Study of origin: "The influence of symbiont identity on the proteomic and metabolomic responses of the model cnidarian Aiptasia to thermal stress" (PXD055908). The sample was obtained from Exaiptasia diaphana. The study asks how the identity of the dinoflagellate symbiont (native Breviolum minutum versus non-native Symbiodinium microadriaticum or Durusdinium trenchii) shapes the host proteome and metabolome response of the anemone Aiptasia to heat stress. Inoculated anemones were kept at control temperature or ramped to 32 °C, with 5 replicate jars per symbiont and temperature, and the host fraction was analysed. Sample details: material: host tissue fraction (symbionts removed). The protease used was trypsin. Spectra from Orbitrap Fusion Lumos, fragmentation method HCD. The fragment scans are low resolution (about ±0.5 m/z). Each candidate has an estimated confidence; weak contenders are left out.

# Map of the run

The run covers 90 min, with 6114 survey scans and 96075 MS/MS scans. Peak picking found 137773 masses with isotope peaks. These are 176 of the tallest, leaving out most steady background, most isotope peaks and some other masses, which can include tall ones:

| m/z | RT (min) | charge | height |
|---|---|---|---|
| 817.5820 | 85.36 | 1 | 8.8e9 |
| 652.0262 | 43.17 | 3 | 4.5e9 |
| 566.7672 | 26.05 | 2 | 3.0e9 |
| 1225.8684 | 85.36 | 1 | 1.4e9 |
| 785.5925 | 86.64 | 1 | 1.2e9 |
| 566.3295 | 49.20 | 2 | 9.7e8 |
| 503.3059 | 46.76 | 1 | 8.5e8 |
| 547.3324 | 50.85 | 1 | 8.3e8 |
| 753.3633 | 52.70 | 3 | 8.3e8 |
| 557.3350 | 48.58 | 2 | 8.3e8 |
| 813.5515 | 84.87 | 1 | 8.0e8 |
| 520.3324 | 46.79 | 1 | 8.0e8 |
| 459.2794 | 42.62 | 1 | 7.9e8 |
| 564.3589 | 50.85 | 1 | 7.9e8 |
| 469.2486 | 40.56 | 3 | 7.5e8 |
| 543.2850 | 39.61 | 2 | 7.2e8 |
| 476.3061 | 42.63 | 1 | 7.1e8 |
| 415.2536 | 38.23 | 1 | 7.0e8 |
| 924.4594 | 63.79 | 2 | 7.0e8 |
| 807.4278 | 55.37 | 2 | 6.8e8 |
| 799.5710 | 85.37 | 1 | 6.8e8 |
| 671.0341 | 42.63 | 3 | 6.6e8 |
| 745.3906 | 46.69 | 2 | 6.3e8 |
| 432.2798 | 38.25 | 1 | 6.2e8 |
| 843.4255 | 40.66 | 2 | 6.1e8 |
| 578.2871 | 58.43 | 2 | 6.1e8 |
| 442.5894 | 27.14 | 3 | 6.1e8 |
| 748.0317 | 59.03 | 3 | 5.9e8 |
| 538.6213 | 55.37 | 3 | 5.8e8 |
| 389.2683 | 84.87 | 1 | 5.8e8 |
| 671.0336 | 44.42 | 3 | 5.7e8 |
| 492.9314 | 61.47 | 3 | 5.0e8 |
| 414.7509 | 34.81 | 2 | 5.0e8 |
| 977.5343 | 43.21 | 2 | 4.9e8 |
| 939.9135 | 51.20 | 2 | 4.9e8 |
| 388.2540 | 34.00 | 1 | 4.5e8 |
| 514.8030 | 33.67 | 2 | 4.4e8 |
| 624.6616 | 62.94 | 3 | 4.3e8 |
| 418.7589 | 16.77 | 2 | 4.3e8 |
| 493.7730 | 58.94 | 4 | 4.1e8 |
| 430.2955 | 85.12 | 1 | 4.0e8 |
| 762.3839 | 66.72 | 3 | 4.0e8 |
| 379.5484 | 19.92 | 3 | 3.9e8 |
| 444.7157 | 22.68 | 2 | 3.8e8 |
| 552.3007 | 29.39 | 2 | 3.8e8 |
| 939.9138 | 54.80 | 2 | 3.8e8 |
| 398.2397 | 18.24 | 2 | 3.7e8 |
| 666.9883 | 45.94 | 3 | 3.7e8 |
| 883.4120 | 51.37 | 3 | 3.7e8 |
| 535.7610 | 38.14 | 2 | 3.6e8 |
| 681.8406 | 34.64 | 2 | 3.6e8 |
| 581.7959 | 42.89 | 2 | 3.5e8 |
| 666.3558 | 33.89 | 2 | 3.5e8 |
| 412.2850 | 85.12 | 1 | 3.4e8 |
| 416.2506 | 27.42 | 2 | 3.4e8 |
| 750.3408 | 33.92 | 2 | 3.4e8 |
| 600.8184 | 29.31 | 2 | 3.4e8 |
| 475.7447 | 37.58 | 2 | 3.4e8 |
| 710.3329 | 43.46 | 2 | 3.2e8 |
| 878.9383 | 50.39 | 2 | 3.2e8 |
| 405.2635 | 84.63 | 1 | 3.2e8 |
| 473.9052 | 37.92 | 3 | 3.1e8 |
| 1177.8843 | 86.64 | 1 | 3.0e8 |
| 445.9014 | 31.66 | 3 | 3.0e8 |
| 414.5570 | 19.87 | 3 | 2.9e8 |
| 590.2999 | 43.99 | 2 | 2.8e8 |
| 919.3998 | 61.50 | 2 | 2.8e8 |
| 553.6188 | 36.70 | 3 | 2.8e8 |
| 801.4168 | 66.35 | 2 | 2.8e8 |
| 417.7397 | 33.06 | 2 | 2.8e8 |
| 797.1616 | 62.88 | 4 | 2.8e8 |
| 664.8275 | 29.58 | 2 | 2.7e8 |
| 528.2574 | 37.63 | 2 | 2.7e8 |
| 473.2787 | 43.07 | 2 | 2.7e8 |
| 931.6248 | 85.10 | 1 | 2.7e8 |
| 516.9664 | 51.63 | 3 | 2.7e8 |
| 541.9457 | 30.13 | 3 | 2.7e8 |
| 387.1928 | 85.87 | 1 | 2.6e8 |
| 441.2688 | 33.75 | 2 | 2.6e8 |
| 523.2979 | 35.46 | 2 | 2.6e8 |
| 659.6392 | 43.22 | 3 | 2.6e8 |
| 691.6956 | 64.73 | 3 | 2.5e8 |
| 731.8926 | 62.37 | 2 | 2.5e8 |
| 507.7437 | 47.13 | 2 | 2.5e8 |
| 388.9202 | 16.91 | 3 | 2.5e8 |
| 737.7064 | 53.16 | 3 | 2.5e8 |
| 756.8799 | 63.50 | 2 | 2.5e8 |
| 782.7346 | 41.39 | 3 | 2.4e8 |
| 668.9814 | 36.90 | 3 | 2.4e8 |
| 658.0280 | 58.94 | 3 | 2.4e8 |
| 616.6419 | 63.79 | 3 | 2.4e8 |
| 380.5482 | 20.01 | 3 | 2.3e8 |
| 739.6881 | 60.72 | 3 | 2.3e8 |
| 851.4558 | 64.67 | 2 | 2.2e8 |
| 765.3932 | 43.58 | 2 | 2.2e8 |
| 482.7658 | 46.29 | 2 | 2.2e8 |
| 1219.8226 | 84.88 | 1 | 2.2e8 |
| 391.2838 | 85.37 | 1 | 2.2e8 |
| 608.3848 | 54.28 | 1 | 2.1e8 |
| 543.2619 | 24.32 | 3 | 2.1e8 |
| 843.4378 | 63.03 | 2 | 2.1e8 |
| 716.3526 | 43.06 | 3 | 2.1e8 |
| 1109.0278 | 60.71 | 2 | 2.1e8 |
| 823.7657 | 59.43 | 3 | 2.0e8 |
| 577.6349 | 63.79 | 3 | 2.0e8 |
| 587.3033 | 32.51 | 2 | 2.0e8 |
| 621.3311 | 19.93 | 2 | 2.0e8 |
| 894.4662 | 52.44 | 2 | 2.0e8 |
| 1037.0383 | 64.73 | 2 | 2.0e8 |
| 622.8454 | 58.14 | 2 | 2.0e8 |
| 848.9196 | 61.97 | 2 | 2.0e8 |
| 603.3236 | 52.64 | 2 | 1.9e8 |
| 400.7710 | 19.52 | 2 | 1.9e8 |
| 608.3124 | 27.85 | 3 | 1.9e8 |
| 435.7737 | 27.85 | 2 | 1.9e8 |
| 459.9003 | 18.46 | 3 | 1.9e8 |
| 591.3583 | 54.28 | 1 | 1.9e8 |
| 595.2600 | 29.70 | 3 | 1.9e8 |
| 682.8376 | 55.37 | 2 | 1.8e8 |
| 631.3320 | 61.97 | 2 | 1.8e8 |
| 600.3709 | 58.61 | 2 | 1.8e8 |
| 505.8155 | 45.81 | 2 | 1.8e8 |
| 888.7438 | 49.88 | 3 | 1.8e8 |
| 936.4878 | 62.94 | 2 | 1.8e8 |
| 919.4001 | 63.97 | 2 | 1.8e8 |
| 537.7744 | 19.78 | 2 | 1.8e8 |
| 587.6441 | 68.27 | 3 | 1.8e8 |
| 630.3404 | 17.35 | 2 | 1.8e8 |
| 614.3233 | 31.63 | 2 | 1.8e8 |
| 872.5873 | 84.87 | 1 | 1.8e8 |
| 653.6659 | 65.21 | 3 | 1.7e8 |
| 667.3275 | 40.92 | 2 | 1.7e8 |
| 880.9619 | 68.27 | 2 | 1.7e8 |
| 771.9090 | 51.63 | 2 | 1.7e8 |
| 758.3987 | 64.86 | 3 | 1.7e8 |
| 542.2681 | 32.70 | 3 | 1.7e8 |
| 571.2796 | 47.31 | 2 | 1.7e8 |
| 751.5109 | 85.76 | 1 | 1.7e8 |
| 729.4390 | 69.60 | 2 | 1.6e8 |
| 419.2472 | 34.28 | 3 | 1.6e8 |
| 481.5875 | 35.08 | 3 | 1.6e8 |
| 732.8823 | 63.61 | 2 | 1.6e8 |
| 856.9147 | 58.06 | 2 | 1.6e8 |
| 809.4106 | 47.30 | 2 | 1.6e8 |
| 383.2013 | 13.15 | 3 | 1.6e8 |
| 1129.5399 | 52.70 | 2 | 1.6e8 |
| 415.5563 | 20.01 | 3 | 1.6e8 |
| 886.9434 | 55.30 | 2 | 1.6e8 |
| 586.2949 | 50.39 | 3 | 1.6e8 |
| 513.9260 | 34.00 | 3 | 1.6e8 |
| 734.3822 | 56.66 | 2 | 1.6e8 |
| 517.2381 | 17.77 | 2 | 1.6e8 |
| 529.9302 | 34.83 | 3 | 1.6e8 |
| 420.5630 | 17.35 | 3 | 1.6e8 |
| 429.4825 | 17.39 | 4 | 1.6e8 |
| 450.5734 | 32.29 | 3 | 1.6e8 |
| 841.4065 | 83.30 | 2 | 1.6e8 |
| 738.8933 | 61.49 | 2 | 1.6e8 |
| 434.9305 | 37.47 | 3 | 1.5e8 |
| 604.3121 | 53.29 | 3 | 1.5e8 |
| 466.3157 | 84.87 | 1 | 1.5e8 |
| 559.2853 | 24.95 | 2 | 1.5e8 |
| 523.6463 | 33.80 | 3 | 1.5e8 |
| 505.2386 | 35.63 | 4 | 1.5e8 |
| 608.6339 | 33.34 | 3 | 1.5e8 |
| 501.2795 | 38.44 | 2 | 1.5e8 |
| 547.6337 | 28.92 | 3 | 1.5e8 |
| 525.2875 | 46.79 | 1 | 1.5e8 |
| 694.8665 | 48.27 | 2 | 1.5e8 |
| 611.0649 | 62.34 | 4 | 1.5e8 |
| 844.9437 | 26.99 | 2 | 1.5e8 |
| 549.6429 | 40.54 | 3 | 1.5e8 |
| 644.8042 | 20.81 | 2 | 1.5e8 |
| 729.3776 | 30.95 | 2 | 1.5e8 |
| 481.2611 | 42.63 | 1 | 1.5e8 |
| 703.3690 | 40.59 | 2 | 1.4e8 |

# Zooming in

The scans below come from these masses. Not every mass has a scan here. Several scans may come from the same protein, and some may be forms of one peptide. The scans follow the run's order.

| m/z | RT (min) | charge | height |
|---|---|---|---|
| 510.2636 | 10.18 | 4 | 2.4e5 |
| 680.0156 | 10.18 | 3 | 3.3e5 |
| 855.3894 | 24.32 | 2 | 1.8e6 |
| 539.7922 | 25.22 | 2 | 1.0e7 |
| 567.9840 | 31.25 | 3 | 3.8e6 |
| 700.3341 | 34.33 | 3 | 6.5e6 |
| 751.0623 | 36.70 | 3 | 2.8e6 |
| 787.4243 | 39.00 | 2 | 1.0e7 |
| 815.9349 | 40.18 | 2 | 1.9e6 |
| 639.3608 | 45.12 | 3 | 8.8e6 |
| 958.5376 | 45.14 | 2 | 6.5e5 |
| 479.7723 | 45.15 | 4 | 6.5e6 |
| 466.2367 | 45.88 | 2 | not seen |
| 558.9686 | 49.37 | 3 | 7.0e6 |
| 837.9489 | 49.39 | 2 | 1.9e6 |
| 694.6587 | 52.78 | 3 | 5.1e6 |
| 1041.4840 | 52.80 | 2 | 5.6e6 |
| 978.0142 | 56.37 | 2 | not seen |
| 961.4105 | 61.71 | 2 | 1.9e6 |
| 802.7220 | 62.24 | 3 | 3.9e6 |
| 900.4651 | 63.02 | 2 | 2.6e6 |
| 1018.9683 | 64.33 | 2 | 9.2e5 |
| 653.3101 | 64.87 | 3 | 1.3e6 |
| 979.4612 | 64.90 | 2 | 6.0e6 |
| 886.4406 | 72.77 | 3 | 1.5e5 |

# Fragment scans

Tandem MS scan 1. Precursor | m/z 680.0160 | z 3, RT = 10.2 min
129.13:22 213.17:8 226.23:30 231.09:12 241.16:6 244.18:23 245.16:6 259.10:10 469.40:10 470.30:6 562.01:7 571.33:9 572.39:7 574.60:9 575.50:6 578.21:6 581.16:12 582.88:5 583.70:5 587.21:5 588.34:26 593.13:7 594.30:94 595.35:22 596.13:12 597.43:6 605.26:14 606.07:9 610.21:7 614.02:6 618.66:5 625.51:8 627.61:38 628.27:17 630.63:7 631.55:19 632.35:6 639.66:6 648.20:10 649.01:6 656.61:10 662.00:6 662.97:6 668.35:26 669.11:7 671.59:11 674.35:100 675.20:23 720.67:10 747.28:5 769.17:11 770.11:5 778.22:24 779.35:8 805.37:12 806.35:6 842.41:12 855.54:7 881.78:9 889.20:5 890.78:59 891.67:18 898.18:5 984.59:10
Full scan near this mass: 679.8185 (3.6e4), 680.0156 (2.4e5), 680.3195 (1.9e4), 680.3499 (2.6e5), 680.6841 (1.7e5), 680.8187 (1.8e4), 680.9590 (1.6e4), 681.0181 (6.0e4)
Fragment assignments: y(1)-18 = 129.13; y(2)-18 = 226.23; a(2) = 231.09; b(2)-18 = 241.16; y(2) = 244.18; b(2) = 259.10; y(4) = 469.40; a(5) = 571.33; b(5)-18 = 581.16; y(15)^3+ = 594.30; y(5) = 597.43; y(10)^2+ = 605.26; precursor-18^3+ = 674.35; y(12)^2+ = 720.67; y(13)^2+ = 778.22; y(14)^2+ = 842.41; y(7) = 855.54; y(15)^2+ = 890.78; b(15)^2+ = 898.18; y(8) = 984.59
Candidate peptides:
#1 EEPKDETPKEEEKPKPK (prob. 99%)

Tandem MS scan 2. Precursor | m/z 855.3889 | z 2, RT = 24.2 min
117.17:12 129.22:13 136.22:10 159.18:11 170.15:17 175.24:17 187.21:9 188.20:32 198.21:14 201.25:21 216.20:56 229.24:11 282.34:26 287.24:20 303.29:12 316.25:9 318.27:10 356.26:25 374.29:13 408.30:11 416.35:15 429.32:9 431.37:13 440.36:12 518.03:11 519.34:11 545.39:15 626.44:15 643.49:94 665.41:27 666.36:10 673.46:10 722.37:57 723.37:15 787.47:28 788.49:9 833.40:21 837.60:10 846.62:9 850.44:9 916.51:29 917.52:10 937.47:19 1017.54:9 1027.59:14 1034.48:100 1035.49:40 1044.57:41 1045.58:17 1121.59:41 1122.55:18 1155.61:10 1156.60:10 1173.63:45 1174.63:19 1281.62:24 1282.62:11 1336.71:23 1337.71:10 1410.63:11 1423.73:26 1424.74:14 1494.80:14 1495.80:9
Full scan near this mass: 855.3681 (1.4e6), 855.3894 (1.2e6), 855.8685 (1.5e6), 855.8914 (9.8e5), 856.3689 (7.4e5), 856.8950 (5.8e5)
Fragment assignments: a(1) = 117.17; imm Y = 136.22; y(1) = 175.24; a(2) = 188.20; b(2)-18 = 198.21; b(2) = 216.20; b(3) = 287.24; y(2) = 303.29; b(4)-18 = 356.26; b(4) = 374.29; y(3) = 416.35; b(5)-18 = 519.34; y(4) = 545.39; b(6) = 666.36; y(5) = 673.46; y(6) = 787.47; y(6) 13C = 788.49; precursor-18^2+ = 846.62; y(7) = 916.51; y(7) 13C = 917.52; y(8)-17 = 1027.59; y(8) = 1044.57; y(8) 13C = 1045.58; y(9)-18 = 1155.61; y(9)-17 = 1156.60; y(9) = 1173.63; y(9) 13C = 1174.63; y(10) = 1336.71; y(10) 13C = 1337.71; y(11) = 1423.73; y(11) 13C = 1424.74; y(12) = 1494.80; y(12) 13C = 1495.80
Candidate peptides:
#1 (cam)-SAASYEQENQELQR (prob. 65%)

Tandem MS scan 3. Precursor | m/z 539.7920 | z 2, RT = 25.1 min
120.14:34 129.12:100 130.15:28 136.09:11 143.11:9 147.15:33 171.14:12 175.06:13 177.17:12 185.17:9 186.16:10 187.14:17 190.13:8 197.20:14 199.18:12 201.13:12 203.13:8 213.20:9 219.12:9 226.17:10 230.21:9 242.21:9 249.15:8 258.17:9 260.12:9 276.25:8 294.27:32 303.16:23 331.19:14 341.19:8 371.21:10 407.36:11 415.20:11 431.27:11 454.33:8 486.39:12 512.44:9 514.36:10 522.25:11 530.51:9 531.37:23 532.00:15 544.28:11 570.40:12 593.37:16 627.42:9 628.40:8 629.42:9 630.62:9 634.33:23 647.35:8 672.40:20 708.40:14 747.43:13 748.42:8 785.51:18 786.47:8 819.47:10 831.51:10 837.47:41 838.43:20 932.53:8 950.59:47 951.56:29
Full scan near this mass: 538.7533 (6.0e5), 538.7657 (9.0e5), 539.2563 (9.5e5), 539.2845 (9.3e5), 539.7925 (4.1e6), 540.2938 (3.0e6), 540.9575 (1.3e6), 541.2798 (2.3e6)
Fragment assignments: imm F = 120.14; y(1)-18 = 129.12; y(1) = 147.15; b(2) = 242.21; y(2)-18 = 276.25; y(2) = 294.27; b(3) = 371.21; y(3) = 407.36; b(4) = 486.39; y(5) = 593.37; b(6) = 672.40; y(6) = 708.40; b(7) = 785.51; b(7) 13C = 786.47; y(7)-18 = 819.47; y(7) = 837.47; y(7) 13C = 838.43; b(8) = 932.53; y(8) = 950.59; y(8) 13C = 951.56
Candidate peptides:
#1 KLEDGEIFK (prob. 99%)

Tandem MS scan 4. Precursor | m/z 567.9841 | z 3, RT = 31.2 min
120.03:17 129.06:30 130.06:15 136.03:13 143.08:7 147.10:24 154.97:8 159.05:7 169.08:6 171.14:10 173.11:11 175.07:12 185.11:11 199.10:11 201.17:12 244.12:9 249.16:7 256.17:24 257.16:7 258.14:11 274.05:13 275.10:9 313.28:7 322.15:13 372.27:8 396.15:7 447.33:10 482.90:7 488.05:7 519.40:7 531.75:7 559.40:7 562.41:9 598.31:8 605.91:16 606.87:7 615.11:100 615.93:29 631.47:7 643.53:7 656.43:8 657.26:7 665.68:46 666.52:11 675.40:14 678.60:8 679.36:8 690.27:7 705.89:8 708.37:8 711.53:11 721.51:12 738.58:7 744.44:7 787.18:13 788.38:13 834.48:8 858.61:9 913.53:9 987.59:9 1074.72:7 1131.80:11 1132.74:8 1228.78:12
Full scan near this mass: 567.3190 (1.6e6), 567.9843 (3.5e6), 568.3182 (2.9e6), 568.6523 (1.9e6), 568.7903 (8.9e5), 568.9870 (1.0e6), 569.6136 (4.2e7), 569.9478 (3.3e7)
Fragment assignments: y(1)-18 = 129.06; y(1) = 147.10; b(2) = 175.07; b(3)-18 = 256.17; y(2)-17 = 258.14; b(3) = 274.05; y(4) = 447.33; y(5) = 562.41; y(12)-18^2+ = 605.91; y(12)^2+ = 615.11; y(13)-18^2+ = 656.43; y(13)^2+ = 665.68; y(6) = 675.40; y(7) = 788.38; y(10) = 1074.72; y(11) = 1131.80; y(11) 13C = 1132.74; y(12) = 1228.78
Candidate peptides:
#1 SSVVTPGGTQIIDATKK (prob. 99%)

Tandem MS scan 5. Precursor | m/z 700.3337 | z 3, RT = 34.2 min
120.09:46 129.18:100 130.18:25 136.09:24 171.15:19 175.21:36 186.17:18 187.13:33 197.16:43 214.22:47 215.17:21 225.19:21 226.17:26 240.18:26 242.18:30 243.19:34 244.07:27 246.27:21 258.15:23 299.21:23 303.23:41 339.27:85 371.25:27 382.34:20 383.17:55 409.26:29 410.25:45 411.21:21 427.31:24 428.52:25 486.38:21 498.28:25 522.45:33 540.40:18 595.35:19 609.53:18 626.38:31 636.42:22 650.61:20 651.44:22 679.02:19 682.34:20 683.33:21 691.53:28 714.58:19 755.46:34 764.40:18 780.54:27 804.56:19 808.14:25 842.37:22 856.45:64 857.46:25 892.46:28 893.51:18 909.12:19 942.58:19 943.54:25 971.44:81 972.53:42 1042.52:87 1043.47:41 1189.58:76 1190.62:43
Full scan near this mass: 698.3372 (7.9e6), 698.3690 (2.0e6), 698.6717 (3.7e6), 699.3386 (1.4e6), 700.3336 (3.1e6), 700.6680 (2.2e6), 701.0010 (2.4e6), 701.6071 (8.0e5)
Fragment assignments: imm F = 120.09; y(1) = 175.21; a(2) = 214.22; b(2)-17 = 225.19; b(2) = 242.18; y(2) = 246.27; y(3) = 383.17; b(4)-18 = 409.26; b(4)-17 = 410.25; b(4) = 427.31; y(8)^2+ = 486.38; y(4) = 498.28; b(5) = 540.40; y(10)^2+ = 595.35; y(5) = 626.38; b(6)-18 = 636.42; y(6) = 755.46; b(7)-18 = 764.40; y(13)^2+ = 780.54; y(7) = 856.45; y(7) 13C = 857.46; b(8)-18 = 892.46; y(8) = 971.44; y(8) 13C = 972.53; y(9) = 1042.52; y(9) 13C = 1043.47; y(10) = 1189.58; y(10) 13C = 1190.62
Candidate peptides:
#1 QLNALNQQFADTEQDHAR (prob. 99%)

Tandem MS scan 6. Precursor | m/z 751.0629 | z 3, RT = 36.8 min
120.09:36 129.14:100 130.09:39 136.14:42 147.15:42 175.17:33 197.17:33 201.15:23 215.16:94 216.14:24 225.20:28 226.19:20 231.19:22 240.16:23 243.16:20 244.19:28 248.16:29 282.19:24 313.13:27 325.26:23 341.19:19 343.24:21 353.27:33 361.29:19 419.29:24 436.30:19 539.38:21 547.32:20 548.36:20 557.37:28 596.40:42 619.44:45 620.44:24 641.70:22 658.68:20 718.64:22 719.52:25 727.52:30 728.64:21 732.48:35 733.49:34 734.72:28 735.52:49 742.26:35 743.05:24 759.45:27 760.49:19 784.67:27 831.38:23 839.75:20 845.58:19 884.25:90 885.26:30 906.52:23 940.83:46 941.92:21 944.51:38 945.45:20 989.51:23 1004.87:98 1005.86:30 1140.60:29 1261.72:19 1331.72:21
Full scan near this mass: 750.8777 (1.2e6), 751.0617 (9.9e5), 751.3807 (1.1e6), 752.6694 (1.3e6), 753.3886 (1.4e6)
Fragment assignments: y(1)-18 = 129.14; y(1) = 147.15; a(2) = 215.16; b(2)-18 = 225.20; b(2) = 243.16; b(3)-18 = 282.19; a(4) = 343.24; b(4)-18 = 353.27; y(4) = 419.29; y(11)-18^2+ = 557.37; y(6) = 619.44; y(6) 13C = 620.44; y(7) = 732.48; y(15)^2+ = 784.67; y(8) = 845.58; y(17)^2+ = 884.25; y(18)^2+ = 940.83; y(20)^2+ = 1004.87; y(13) = 1331.72
Candidate peptides:
#1 EIGAIAQVHAENGDLIAEGSKK isolated at M+1 (prob. 98%)

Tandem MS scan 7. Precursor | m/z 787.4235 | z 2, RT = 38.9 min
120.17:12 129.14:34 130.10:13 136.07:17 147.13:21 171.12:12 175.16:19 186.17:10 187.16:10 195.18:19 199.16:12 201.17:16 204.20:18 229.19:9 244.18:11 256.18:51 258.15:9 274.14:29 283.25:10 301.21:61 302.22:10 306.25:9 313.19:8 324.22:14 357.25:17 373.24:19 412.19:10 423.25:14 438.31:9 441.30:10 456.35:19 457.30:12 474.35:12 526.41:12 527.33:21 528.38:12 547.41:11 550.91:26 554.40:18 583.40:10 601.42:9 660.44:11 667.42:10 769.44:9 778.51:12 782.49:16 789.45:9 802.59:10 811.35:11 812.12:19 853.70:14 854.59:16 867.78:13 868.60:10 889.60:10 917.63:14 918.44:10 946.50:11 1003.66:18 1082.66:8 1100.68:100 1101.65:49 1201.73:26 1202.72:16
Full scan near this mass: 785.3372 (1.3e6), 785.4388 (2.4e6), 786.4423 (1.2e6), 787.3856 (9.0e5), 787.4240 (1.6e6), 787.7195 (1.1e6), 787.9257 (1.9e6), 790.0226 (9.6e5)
Compared with scan 4, the neutral mass is about 128.10 Da lighter. The peaks in common include that scan's b(2) and b(3). Moved by the same mass: that scan's y(6) to 547.41 (y(5) here), y(7) to 660.44 (y(6) here), y(10) to 946.50 (y(9) here), y(11) to 1003.66 (y(10) here), y(12) to 1100.68 (y(11) here).
Fragment assignments: y(1)-18 = 129.14; a(2) or y(1) = 147.13; b(2) = 175.16; b(3)-18 = 256.18; b(3) = 274.14; y(3)-18 = 301.21; b(4) = 373.24; b(5)-18 = 456.35; b(5) = 474.35; y(5) = 547.41; y(11)^2+ = 550.91; y(12)^2+ = 601.42; y(6) = 660.44; b(8)-18 = 667.42; precursor-18^2+ = 778.51; y(8) = 889.60; y(9) = 946.50; y(10) = 1003.66; y(11)-18 = 1082.66; y(11) = 1100.68; y(11) 13C = 1101.65; y(12) = 1201.73; y(12) 13C = 1202.72
Candidate peptides:
#1 SSVVTPGGTQIIDATK (prob. 99%)

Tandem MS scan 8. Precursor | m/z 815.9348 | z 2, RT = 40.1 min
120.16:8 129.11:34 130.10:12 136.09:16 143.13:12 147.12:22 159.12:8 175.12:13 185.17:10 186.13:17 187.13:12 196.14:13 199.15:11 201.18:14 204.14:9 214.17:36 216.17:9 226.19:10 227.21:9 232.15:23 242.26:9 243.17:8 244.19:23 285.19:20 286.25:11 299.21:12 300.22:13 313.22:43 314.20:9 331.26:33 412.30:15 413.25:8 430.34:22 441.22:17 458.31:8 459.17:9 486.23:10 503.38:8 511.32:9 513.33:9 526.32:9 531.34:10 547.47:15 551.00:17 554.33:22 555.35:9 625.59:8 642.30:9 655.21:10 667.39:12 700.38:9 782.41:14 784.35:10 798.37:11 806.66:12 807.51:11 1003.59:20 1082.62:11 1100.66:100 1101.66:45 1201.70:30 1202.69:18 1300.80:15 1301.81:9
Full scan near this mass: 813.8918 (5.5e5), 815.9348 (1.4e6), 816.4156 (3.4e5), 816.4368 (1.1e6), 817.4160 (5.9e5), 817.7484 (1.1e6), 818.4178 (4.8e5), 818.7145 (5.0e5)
Fragment assignments: y(1)-18 = 129.11; y(1) = 147.12; a(2) = 204.14; b(2)-18 = 214.17; b(2) = 232.15; b(3)-18 = 313.22; b(3) = 331.26; b(4)-18 = 412.30; b(4) = 430.34; a(5) = 503.38; b(5)-18 = 513.33; b(5) = 531.34; y(5) = 547.47; y(11)^2+ = 551.00; b(7)-18 = 667.39; y(10) = 1003.59; y(11)-18 = 1082.62; y(11) = 1100.66; y(11) 13C = 1101.66; y(12) = 1201.70; y(12) 13C = 1202.69; y(13) = 1300.80; y(13) 13C = 1301.81
Candidate peptides:
#1 (cam)-SSVVTPGGTQIIDATK (prob. 30%)

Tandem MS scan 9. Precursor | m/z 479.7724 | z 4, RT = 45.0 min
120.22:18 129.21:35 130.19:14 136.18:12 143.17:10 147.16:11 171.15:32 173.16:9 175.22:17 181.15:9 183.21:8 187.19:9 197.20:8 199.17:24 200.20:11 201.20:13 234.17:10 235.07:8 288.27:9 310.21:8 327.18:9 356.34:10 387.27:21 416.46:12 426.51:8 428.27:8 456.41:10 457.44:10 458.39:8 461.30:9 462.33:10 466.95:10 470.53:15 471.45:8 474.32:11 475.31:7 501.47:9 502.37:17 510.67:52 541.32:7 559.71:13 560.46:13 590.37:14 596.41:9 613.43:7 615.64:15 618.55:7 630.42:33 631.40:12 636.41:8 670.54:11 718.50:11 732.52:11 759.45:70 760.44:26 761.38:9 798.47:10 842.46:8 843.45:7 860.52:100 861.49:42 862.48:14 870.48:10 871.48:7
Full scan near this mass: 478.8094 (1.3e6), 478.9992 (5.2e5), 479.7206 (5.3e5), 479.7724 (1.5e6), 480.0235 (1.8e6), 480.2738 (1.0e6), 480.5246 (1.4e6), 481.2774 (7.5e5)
Fragment assignments: y(1)-18 = 129.21; y(1) = 147.16; y(2) = 234.17; y(7)^2+ or y(11)^3+ = 416.46; y(8)^2+ = 466.95; y(9)^2+ = 510.67; b(5) = 541.32; y(5) = 590.37; b(6) = 670.54; y(6) = 718.50; b(7) = 798.47; b(15)^2+ = 842.46
Candidate peptides:
#1 IKGLEEQVSTLKDQLSK (prob. 99%)

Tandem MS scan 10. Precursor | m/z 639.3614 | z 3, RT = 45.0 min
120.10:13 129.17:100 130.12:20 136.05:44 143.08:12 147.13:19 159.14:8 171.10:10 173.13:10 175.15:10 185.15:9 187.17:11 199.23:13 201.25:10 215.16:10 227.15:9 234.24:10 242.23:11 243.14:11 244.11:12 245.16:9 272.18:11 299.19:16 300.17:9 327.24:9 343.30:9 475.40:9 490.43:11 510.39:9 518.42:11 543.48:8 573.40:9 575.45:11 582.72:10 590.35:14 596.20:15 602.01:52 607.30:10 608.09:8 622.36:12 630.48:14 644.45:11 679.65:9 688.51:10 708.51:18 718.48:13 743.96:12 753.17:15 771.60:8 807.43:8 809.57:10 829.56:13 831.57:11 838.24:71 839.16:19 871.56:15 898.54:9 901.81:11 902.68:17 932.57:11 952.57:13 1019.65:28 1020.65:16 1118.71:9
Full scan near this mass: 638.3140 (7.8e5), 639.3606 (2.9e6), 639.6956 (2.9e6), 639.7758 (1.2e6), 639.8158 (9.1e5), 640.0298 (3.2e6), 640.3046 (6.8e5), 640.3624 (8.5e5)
Same neutral mass as scan 9, in a different charge state and at about the same time. Shared peaks include scan 9's y(1), y(2), y(5), y(6) and y(9)^2+.
Fragment assignments: y(1)-18 = 129.17; y(1) = 147.13; y(2) = 234.24; b(2) = 242.23; b(3) = 299.19; y(4) = 475.40; y(9)^2+ = 510.39; b(10)^2+ = 543.48; y(5) = 590.35; y(16)^3+ = 602.01; y(12)^2+ = 688.51; y(6) = 718.48; y(13)^2+ = 753.17; y(14)^2+ = 809.57; y(7) = 831.57; y(15)^2+ = 838.24; y(8) = 932.57; y(9) = 1019.65; y(9) 13C = 1020.65; y(10) = 1118.71
Candidate peptides:
#1 IKGLEEQVSTLKDQLSK (prob. 99%)

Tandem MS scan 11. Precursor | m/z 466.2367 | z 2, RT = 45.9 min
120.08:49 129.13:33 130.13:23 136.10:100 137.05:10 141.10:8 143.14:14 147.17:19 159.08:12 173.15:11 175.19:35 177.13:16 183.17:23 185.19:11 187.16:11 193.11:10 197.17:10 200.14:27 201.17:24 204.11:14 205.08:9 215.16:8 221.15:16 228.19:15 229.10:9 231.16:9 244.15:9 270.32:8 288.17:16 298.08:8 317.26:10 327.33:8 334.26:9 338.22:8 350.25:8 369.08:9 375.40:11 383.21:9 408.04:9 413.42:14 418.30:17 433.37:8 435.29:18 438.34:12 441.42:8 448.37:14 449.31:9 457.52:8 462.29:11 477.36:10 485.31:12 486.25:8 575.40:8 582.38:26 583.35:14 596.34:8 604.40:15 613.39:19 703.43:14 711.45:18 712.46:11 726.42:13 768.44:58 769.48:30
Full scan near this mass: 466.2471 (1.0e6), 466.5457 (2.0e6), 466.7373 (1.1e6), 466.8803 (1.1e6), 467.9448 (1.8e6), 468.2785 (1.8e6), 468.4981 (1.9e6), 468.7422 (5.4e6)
Fragment assignments: imm F = 120.08; y(1) = 175.19; a(2) = 193.11; b(2) = 221.15; y(2) = 288.17; b(3) = 350.25; y(3)-17 = 418.30; y(3) = 435.29; y(4) = 582.38; y(5) = 711.45; y(6) = 768.44; y(6) 13C = 769.48
Candidate peptides:
#1 YGEFFIR (prob. 99%)

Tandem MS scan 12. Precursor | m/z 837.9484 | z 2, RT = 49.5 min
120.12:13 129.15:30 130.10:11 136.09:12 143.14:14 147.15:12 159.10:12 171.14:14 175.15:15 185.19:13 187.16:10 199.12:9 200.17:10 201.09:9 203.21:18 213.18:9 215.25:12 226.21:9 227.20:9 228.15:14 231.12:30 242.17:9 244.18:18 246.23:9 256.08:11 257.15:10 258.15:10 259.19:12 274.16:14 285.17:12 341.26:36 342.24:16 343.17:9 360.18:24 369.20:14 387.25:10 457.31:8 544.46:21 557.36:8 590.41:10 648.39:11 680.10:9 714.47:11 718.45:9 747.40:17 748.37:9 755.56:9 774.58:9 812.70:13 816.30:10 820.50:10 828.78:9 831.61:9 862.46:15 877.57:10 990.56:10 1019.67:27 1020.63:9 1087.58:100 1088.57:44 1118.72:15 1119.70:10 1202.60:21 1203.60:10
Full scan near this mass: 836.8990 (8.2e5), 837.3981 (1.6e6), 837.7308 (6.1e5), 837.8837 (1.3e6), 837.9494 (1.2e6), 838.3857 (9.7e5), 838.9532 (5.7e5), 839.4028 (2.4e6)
Relative to scan 9, the neutral mass is about 241.18 Da lighter. Recurring here: scan 9's y(1), y(5) and y(6). Moved by the same mass: scan 9's b(7) to 557.36 (b(5) here).
Fragment assignments: y(1)-18 = 129.15; a(2) = 143.14; y(1) = 147.15; b(2) = 171.14; y(4)-18 = 457.31; b(5) = 557.36; y(5) = 590.41; y(6) = 718.45; y(7) = 831.61; y(9) = 1019.67; y(9) 13C = 1020.63; y(10) = 1118.72; y(10) 13C = 1119.70
Candidate peptides:
#1 GLEEQVSTLKDQLSK (prob. 90%)

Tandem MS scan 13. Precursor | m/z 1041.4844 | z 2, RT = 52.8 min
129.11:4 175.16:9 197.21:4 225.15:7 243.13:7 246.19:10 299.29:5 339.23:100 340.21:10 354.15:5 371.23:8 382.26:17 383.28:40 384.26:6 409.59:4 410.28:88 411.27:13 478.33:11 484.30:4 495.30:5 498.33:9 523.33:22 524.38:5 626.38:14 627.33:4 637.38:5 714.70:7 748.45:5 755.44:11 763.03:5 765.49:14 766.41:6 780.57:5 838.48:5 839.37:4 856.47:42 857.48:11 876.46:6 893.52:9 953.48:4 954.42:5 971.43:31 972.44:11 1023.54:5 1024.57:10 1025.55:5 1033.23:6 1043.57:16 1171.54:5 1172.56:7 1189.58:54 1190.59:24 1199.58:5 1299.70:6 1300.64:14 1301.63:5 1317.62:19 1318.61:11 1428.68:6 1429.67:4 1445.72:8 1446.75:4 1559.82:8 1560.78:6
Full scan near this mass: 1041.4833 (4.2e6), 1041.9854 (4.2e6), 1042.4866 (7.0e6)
Compared with scan 5, this peptide measures about 17.03 Da lighter. Recurring here: that scan's y(3), y(4), y(5), y(6), y(7), y(8), y(10) and y(13)^2+. Shifted by that mass: scan 5's b(2) to 225.15, b(4) to 410.28, b(5) to 523.33.
Fragment assignments: y(1) = 175.16; a(2) = 197.21; b(2) = 225.15; y(2) = 246.19; b(3) = 339.23; a(4) = 382.26; y(3) = 383.28; y(3) 13C = 384.26; b(4) = 410.28; b(4) 13C = 411.27; a(5) = 495.30; y(4) = 498.33; b(5) = 523.33; b(5) 13C = 524.38; y(5) = 626.38; y(5) 13C = 627.33; b(6) = 637.38; b(7)-17 = 748.45; y(6) = 755.44; b(7) = 765.49; b(7) 13C = 766.41; y(13)^2+ = 780.57; y(7)-18 = 838.48; y(7) = 856.47; y(7) 13C = 857.48; b(8)-17 = 876.46; b(8) = 893.52; y(8)-18 = 953.48; y(8)-17 = 954.42; y(8) = 971.43; y(8) 13C = 972.44; b(9)-17 = 1023.54; y(9)-18 = 1024.57; y(10)-18 = 1171.54; y(10)-17 = 1172.56; y(10) = 1189.58; y(10) 13C = 1190.59; y(11)-17 = 1300.64; y(11)-17 13C = 1301.63; y(11) = 1317.62; y(11) 13C = 1318.61; y(12) = 1445.72; y(12) 13C = 1446.75; y(13) = 1559.82; y(13) 13C = 1560.78
Candidate peptides:
#1 (pyro)-QLNALNQQFADTEQDHAR (prob. 99%)

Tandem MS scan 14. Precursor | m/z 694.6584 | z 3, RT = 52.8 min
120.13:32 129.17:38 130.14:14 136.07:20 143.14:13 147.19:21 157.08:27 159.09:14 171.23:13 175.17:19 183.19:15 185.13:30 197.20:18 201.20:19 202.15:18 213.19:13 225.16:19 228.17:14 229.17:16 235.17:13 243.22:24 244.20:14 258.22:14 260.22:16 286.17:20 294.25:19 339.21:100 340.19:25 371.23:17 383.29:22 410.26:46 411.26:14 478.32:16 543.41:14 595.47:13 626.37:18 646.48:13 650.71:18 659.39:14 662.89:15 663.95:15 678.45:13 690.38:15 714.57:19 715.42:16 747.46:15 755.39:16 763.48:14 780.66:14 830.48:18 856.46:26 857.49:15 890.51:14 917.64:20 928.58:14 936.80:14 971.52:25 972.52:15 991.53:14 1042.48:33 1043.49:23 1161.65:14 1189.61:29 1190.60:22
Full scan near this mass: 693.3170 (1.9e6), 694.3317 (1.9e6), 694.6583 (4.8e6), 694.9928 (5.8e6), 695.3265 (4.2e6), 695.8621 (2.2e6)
Same neutral mass as scan 13, at another charge and at about the same time. Shared peaks include that scan's y(1), y(3), y(5), y(6), y(7), y(8), y(10) and y(13)^2+.
Fragment assignments: imm F = 120.13; y(1) = 175.17; a(2) = 197.20; b(2) = 225.16; y(2)-18 = 228.17; y(2)-17 = 229.17; b(3) = 339.21; y(3) = 383.29; b(4) = 410.26; b(4) 13C = 411.26; y(10)^2+ = 595.47; y(5) = 626.37; y(11)^2+ = 659.39; b(7)-18 = 747.46; y(6) = 755.39; y(13)^2+ = 780.66; y(7) = 856.46; y(7) 13C = 857.49; y(8) = 971.52; y(8) 13C = 972.52; y(9) = 1042.48; y(9) 13C = 1043.49; y(10) = 1189.61; y(10) 13C = 1190.60
Candidate peptides:
#1 (pyro)-QLNALNQQFADTEQDHAR (prob. 99%)

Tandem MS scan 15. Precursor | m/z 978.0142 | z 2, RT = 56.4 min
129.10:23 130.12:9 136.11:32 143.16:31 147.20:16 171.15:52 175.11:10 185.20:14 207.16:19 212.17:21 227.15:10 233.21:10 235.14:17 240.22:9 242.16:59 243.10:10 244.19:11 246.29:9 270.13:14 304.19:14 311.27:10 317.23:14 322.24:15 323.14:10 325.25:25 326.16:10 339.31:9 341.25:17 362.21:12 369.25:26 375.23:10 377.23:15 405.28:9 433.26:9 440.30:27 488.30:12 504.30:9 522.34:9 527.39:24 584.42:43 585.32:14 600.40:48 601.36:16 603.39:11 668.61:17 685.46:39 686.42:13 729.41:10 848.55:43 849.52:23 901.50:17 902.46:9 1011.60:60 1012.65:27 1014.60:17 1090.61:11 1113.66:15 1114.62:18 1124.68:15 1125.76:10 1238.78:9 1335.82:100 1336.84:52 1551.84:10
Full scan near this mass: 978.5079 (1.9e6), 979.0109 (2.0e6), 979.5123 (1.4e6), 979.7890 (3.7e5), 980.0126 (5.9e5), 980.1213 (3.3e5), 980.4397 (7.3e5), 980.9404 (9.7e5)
Fragment assignments: y(1) = 175.11; b(2) = 185.20; b(4) = 341.25; y(5) = 600.40; y(5) 13C = 601.36; b(8) = 729.41; y(7) = 901.50; y(7) 13C = 902.46; y(8) = 1014.60; y(9) = 1113.66
Candidate peptides:
#1 IAVGSDADIVIWDPEAKR (prob. 90%)

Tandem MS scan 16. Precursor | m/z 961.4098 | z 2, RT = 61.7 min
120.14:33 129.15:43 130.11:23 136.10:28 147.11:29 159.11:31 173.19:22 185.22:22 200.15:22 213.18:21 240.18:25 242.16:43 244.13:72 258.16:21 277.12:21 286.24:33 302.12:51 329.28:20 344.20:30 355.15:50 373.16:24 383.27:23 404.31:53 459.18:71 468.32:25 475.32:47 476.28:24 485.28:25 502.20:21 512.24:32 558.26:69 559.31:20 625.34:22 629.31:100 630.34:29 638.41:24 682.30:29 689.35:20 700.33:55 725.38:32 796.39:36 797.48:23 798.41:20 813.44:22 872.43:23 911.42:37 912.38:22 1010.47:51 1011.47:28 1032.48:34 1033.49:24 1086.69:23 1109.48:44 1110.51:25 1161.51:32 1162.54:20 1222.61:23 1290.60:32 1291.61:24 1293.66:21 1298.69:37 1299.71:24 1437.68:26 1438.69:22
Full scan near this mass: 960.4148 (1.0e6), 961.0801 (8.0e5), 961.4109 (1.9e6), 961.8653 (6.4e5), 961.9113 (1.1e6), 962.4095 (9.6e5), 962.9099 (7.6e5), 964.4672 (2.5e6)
Fragment assignments: imm F = 120.14; y(1)-18 = 129.15; imm Y = 136.10; y(1) = 147.11; b(2) = 173.19; y(2) = 244.13; a(3) = 258.16; b(3) = 286.24; y(3) = 404.31; b(5)-17 = 468.32; y(4) = 475.32; b(5) = 485.28; y(5) = 638.41; y(6) = 725.38; y(7) = 872.43; y(8) = 1032.48; y(9) = 1161.51; y(9) 13C = 1162.54; y(10) = 1290.60; y(10) 13C = 1291.61; y(11) = 1437.68; y(11) 13C = 1438.69
Candidate peptides:
#1 GDLQAFEEC(cam)FSYAC(cam)PK (prob. 99%)

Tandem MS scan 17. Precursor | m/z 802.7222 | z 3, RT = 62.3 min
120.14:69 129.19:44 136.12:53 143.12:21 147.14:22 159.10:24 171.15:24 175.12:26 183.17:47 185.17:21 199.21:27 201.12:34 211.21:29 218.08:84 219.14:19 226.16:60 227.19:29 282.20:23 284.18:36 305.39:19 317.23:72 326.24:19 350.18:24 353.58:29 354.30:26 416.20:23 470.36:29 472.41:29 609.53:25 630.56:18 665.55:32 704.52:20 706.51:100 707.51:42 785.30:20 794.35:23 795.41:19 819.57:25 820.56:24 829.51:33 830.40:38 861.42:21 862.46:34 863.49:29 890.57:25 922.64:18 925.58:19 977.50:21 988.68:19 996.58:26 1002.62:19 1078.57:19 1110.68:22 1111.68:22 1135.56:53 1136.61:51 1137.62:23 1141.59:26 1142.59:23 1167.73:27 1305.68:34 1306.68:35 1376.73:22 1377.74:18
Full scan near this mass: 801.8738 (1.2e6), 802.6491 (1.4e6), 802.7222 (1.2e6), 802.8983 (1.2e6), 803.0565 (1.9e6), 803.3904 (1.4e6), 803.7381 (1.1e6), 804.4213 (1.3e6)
Fragment assignments: imm F = 120.14; y(1)-18 = 129.19; imm Y = 136.12; y(1) = 147.14; imm W = 159.10; b(2) = 218.08; b(5)^2+ = 282.20; y(2) = 284.18; b(3) or y(4)^2+ = 317.23; b(4) = 416.20; y(3) = 470.36; y(5) = 704.52; b(15)-18^2+ = 706.51; y(16)^2+ = 829.51; y(7) = 862.46; y(18)^2+ = 922.64; y(8) = 977.50; y(9) = 1078.57; y(10) = 1135.56; y(12) = 1305.68; y(12) 13C = 1306.68; y(13) = 1376.73; y(13) 13C = 1377.74
Candidate peptides:
#1 GC(cam)VVFGEPIAAGLGTDGTAYWHK (prob. 99%)

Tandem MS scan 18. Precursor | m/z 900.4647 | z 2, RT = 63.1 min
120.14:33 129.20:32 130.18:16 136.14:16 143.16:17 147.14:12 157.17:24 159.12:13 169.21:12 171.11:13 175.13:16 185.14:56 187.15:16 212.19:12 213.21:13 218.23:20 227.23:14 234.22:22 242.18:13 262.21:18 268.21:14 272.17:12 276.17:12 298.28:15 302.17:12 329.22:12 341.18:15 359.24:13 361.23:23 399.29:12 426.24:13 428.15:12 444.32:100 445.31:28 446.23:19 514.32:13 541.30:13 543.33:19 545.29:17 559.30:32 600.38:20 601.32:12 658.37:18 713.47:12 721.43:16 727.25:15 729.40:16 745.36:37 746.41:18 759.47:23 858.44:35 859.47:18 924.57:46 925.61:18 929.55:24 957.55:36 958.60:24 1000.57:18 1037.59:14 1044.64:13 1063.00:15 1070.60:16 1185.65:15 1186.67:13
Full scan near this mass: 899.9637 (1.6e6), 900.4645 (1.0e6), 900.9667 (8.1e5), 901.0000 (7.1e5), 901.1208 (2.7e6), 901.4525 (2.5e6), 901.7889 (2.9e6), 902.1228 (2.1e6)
Fragment assignments: y(1)-18 = 129.20; y(1) = 147.14; a(2) = 157.17; imm W = 159.12; b(2) = 185.14; y(2) = 218.23; y(3)-18 = 329.22; b(4) = 341.18; y(4)-18 = 426.24; b(5) = 428.15; y(4) = 444.32; y(4) 13C = 445.31; y(5)-18 = 541.30; b(6) = 543.33; y(5) = 559.30; b(8) = 729.40; y(6) = 745.36; y(6) 13C = 746.41; y(7) = 858.44; y(7) 13C = 859.47; y(8) = 957.55; y(8) 13C = 958.60; y(9) = 1070.60; y(10) = 1185.65; y(10) 13C = 1186.67
Candidate peptides:
#1 IAVGSDADIVIWDPEAK isolated at M+1 (prob. 99%)

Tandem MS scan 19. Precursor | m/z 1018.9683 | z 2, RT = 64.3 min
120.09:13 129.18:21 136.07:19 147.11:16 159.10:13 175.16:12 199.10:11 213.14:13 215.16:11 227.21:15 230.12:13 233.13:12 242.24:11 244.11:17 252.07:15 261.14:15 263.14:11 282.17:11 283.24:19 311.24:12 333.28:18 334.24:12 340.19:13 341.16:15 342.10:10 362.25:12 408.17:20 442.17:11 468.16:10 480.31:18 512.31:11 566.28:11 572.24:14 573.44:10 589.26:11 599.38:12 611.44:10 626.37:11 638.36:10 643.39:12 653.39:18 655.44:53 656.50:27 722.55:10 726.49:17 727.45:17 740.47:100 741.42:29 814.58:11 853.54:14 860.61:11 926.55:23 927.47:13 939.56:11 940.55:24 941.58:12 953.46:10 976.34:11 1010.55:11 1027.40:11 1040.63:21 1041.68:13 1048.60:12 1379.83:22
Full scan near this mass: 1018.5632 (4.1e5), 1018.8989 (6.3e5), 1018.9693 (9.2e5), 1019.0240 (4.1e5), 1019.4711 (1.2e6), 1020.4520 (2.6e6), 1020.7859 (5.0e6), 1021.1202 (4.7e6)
Fragment assignments: imm F = 120.09; y(1)-18 = 129.18; imm Y = 136.07; y(1) = 147.11; imm W = 159.10; b(2) = 263.14; y(2) = 333.28; y(3) = 480.31; y(4)-17 = 626.37; y(4) = 643.39; b(5) = 653.39; y(5) = 740.47; y(5) 13C = 741.42; y(13)^2+ = 814.58; y(6) = 853.54; y(7) = 940.55; y(7) 13C = 941.58
Candidate peptides:
#1 VYM(ox)NEETDVSIPYFWK (prob. 99%)

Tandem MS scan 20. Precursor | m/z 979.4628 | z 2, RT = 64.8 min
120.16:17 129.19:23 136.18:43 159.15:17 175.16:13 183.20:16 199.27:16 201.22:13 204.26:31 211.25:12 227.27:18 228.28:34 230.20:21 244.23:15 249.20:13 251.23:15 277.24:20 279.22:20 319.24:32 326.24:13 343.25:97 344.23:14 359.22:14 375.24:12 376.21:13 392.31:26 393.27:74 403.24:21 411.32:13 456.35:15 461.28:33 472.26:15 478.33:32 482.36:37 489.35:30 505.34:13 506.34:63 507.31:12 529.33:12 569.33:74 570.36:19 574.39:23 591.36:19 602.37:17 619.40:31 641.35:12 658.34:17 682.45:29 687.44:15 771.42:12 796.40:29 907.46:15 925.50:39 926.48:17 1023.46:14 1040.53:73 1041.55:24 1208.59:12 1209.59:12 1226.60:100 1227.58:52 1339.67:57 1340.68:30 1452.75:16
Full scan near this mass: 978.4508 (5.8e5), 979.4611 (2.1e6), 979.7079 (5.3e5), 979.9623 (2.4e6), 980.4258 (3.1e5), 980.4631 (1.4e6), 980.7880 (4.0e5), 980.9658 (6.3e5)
Fragment assignments: y(1)-18 = 129.19; imm Y = 136.18; imm W = 159.15; y(2) = 204.26; b(2)-17 = 211.25; b(2) = 228.28; y(3) = 319.24; b(3)-17 = 326.24; b(3) = 343.25; a(4) = 478.33; y(4) = 482.36; b(4)-17 = 489.35; b(4) = 506.34; b(4) 13C = 507.31; y(5) = 569.33; y(5) 13C = 570.36; a(5) = 591.36; b(5)-17 = 602.37; b(5) = 619.40; y(6) = 682.45; y(7) = 796.40; y(8)-18 = 907.46; y(8) = 925.50; y(8) 13C = 926.48; y(9)-17 = 1023.46; y(9) = 1040.53; y(9) 13C = 1041.55; y(10)-18 = 1208.59; y(10)-17 = 1209.59; y(10) = 1226.60; y(10) 13C = 1227.58; y(11) = 1339.67; y(11) 13C = 1340.68; y(12) = 1452.75
Candidate peptides:
#1 INDYLLWDENLSYDGK (prob. 99%)

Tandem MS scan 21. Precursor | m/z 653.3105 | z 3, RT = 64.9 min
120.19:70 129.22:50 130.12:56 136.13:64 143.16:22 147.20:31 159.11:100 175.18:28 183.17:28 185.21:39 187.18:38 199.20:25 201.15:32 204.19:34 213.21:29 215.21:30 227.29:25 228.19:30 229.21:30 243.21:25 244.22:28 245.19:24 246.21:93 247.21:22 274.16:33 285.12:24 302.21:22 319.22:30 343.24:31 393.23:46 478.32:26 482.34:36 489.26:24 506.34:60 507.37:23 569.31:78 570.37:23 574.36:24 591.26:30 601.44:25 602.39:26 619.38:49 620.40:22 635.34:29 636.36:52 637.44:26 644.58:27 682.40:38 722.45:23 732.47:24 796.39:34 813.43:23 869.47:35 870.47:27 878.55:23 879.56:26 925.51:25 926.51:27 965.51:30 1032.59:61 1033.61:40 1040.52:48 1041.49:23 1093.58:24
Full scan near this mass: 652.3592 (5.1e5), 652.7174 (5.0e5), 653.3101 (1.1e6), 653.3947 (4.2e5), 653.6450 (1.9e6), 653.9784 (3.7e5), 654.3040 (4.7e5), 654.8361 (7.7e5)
The same neutral mass as scan 20, in a different charge state and at about the same time. Shared peaks include that scan's y(2), y(3), y(4), y(5), y(6), y(7), y(8) and y(9).
Fragment assignments: y(1)-18 = 129.22; imm Y = 136.13; y(1) = 147.20; imm W = 159.11; y(2) = 204.19; b(2) = 228.19; y(3)-17 = 302.21; y(3) = 319.22; b(3) = 343.24; a(4) = 478.32; y(4) = 482.34; b(4)-17 = 489.26; b(4) = 506.34; b(4) 13C = 507.37; y(5) = 569.31; y(5) 13C = 570.37; b(5)-18 = 601.44; b(5)-17 = 602.39; b(5) = 619.38; b(5) 13C = 620.40; y(6) = 682.40; b(6) = 732.47; y(7) = 796.39; y(8) = 925.51; y(9) = 1040.52; y(9) 13C = 1041.49
Candidate peptides:
#1 INDYLLWDENLSYDGK (prob. 99%)

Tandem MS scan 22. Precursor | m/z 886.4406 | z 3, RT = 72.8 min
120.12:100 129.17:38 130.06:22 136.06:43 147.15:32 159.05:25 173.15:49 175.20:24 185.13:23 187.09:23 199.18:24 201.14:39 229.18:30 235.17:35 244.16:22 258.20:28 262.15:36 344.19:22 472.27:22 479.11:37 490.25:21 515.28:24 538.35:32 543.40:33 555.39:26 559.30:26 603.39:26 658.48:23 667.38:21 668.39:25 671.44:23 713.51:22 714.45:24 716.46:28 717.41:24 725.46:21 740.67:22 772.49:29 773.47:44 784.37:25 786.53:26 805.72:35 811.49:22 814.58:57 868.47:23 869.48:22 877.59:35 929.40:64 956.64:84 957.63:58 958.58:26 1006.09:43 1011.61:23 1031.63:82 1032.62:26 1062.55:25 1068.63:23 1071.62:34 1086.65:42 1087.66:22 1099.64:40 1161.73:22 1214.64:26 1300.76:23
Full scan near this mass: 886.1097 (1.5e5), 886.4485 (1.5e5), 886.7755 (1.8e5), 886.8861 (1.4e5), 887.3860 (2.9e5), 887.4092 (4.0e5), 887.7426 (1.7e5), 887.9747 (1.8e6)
Fragment assignments: nothing assigned
Candidate peptides: no peptide assigned

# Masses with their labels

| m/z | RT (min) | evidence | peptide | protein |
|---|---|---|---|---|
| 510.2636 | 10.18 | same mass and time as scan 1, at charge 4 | EEPKDETPKEEEKPKPK | Elongation factor 1-gamma (A0A913WZY6) |
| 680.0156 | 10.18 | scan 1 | EEPKDETPKEEEKPKPK | Elongation factor 1-gamma (A0A913WZY6) |
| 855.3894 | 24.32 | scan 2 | (cam)-SAASYEQENQELQR (uncertain) | Rootletin-like coiled-coil domain-containing protein (A0A913X998), if the peptide is right |
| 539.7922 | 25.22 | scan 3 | KLEDGEIFK | Elongation factor 1-gamma (A0A913WZY6) |
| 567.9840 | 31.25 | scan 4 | SSVVTPGGTQIIDATKK | dihydropyrimidinase (A0A913XQN8) |
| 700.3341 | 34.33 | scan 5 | QLNALNQQFADTEQDHAR | Rootletin-like coiled-coil domain-containing protein (A0A913X998) |
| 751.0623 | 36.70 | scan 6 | EIGAIAQVHAENGDLIAEGSKK isolated at M+1 | dihydropyrimidinase (A0A913XQN8) |
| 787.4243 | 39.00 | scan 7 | SSVVTPGGTQIIDATK | dihydropyrimidinase (A0A913XQN8) |
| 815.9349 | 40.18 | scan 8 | (cam)-SSVVTPGGTQIIDATK (only a guess) | dihydropyrimidinase (A0A913XQN8), if the peptide is right |
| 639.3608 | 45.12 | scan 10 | IKGLEEQVSTLKDQLSK | Rootletin-like coiled-coil domain-containing protein (A0A913X998) |
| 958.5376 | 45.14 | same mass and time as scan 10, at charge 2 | IKGLEEQVSTLKDQLSK | Rootletin-like coiled-coil domain-containing protein (A0A913X998) |
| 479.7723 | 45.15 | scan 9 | IKGLEEQVSTLKDQLSK | Rootletin-like coiled-coil domain-containing protein (A0A913X998) |
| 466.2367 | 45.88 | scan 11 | YGEFFIR | Eukaryotic translation initiation factor 3 subunit L (A0A913X5T1) |
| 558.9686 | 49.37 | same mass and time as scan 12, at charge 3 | GLEEQVSTLKDQLSK | Rootletin-like coiled-coil domain-containing protein (A0A913X998) |
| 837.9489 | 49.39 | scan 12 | GLEEQVSTLKDQLSK | Rootletin-like coiled-coil domain-containing protein (A0A913X998) |
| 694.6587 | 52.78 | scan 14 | (pyro)-QLNALNQQFADTEQDHAR | Rootletin-like coiled-coil domain-containing protein (A0A913X998) |
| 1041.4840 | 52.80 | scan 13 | (pyro)-QLNALNQQFADTEQDHAR | Rootletin-like coiled-coil domain-containing protein (A0A913X998) |
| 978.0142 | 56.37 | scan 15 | IAVGSDADIVIWDPEAKR | dihydropyrimidinase (A0A913XQN8) |
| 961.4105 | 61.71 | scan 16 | GDLQAFEEC(cam)FSYAC(cam)PK | Eukaryotic translation initiation factor 3 subunit L (A0A913X5T1) |
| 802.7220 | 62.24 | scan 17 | GC(cam)VVFGEPIAAGLGTDGTAYWHK | dihydropyrimidinase (A0A913XQN8) |
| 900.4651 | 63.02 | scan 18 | IAVGSDADIVIWDPEAK isolated at M+1 | dihydropyrimidinase (A0A913XQN8) |
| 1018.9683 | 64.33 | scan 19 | VYM(ox)NEETDVSIPYFWK | Elongation factor 1-gamma (A0A913WZY6) |
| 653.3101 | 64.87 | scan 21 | INDYLLWDENLSYDGK | Elongation factor 1-gamma (A0A913WZY6) |
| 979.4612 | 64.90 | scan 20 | INDYLLWDENLSYDGK | Elongation factor 1-gamma (A0A913WZY6) |
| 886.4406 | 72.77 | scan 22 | unlabelled | - |

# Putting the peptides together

- Scans 1, 3, 19, 20 and 21: 4 peptides of Elongation factor 1-gamma (A0A913WZY6). These scans cover residues 244-260, 281-296 and 397-421 of its 421 residues.
- Scans 4, 6, 7, 15, 17 and 18: 6 peptides of dihydropyrimidinase (A0A913XQN8). These scans cover residues 41-57, 184-205, 265-287 and 395-412 of its 567 residues. Scan 8 may belong here too.
- Scans 5, 9, 10, 12, 13 and 14: 3 peptides of Rootletin-like coiled-coil domain-containing protein (A0A913X998). These scans cover residues 1977-1994 and 2036-2052 of its 2159 residues. Scan 2 may belong here too.
- Scans 11 and 16: 2 peptides of Eukaryotic translation initiation factor 3 subunit L (A0A913X5T1). These scans cover residues 362-377 and 496-502 of its 517 residues.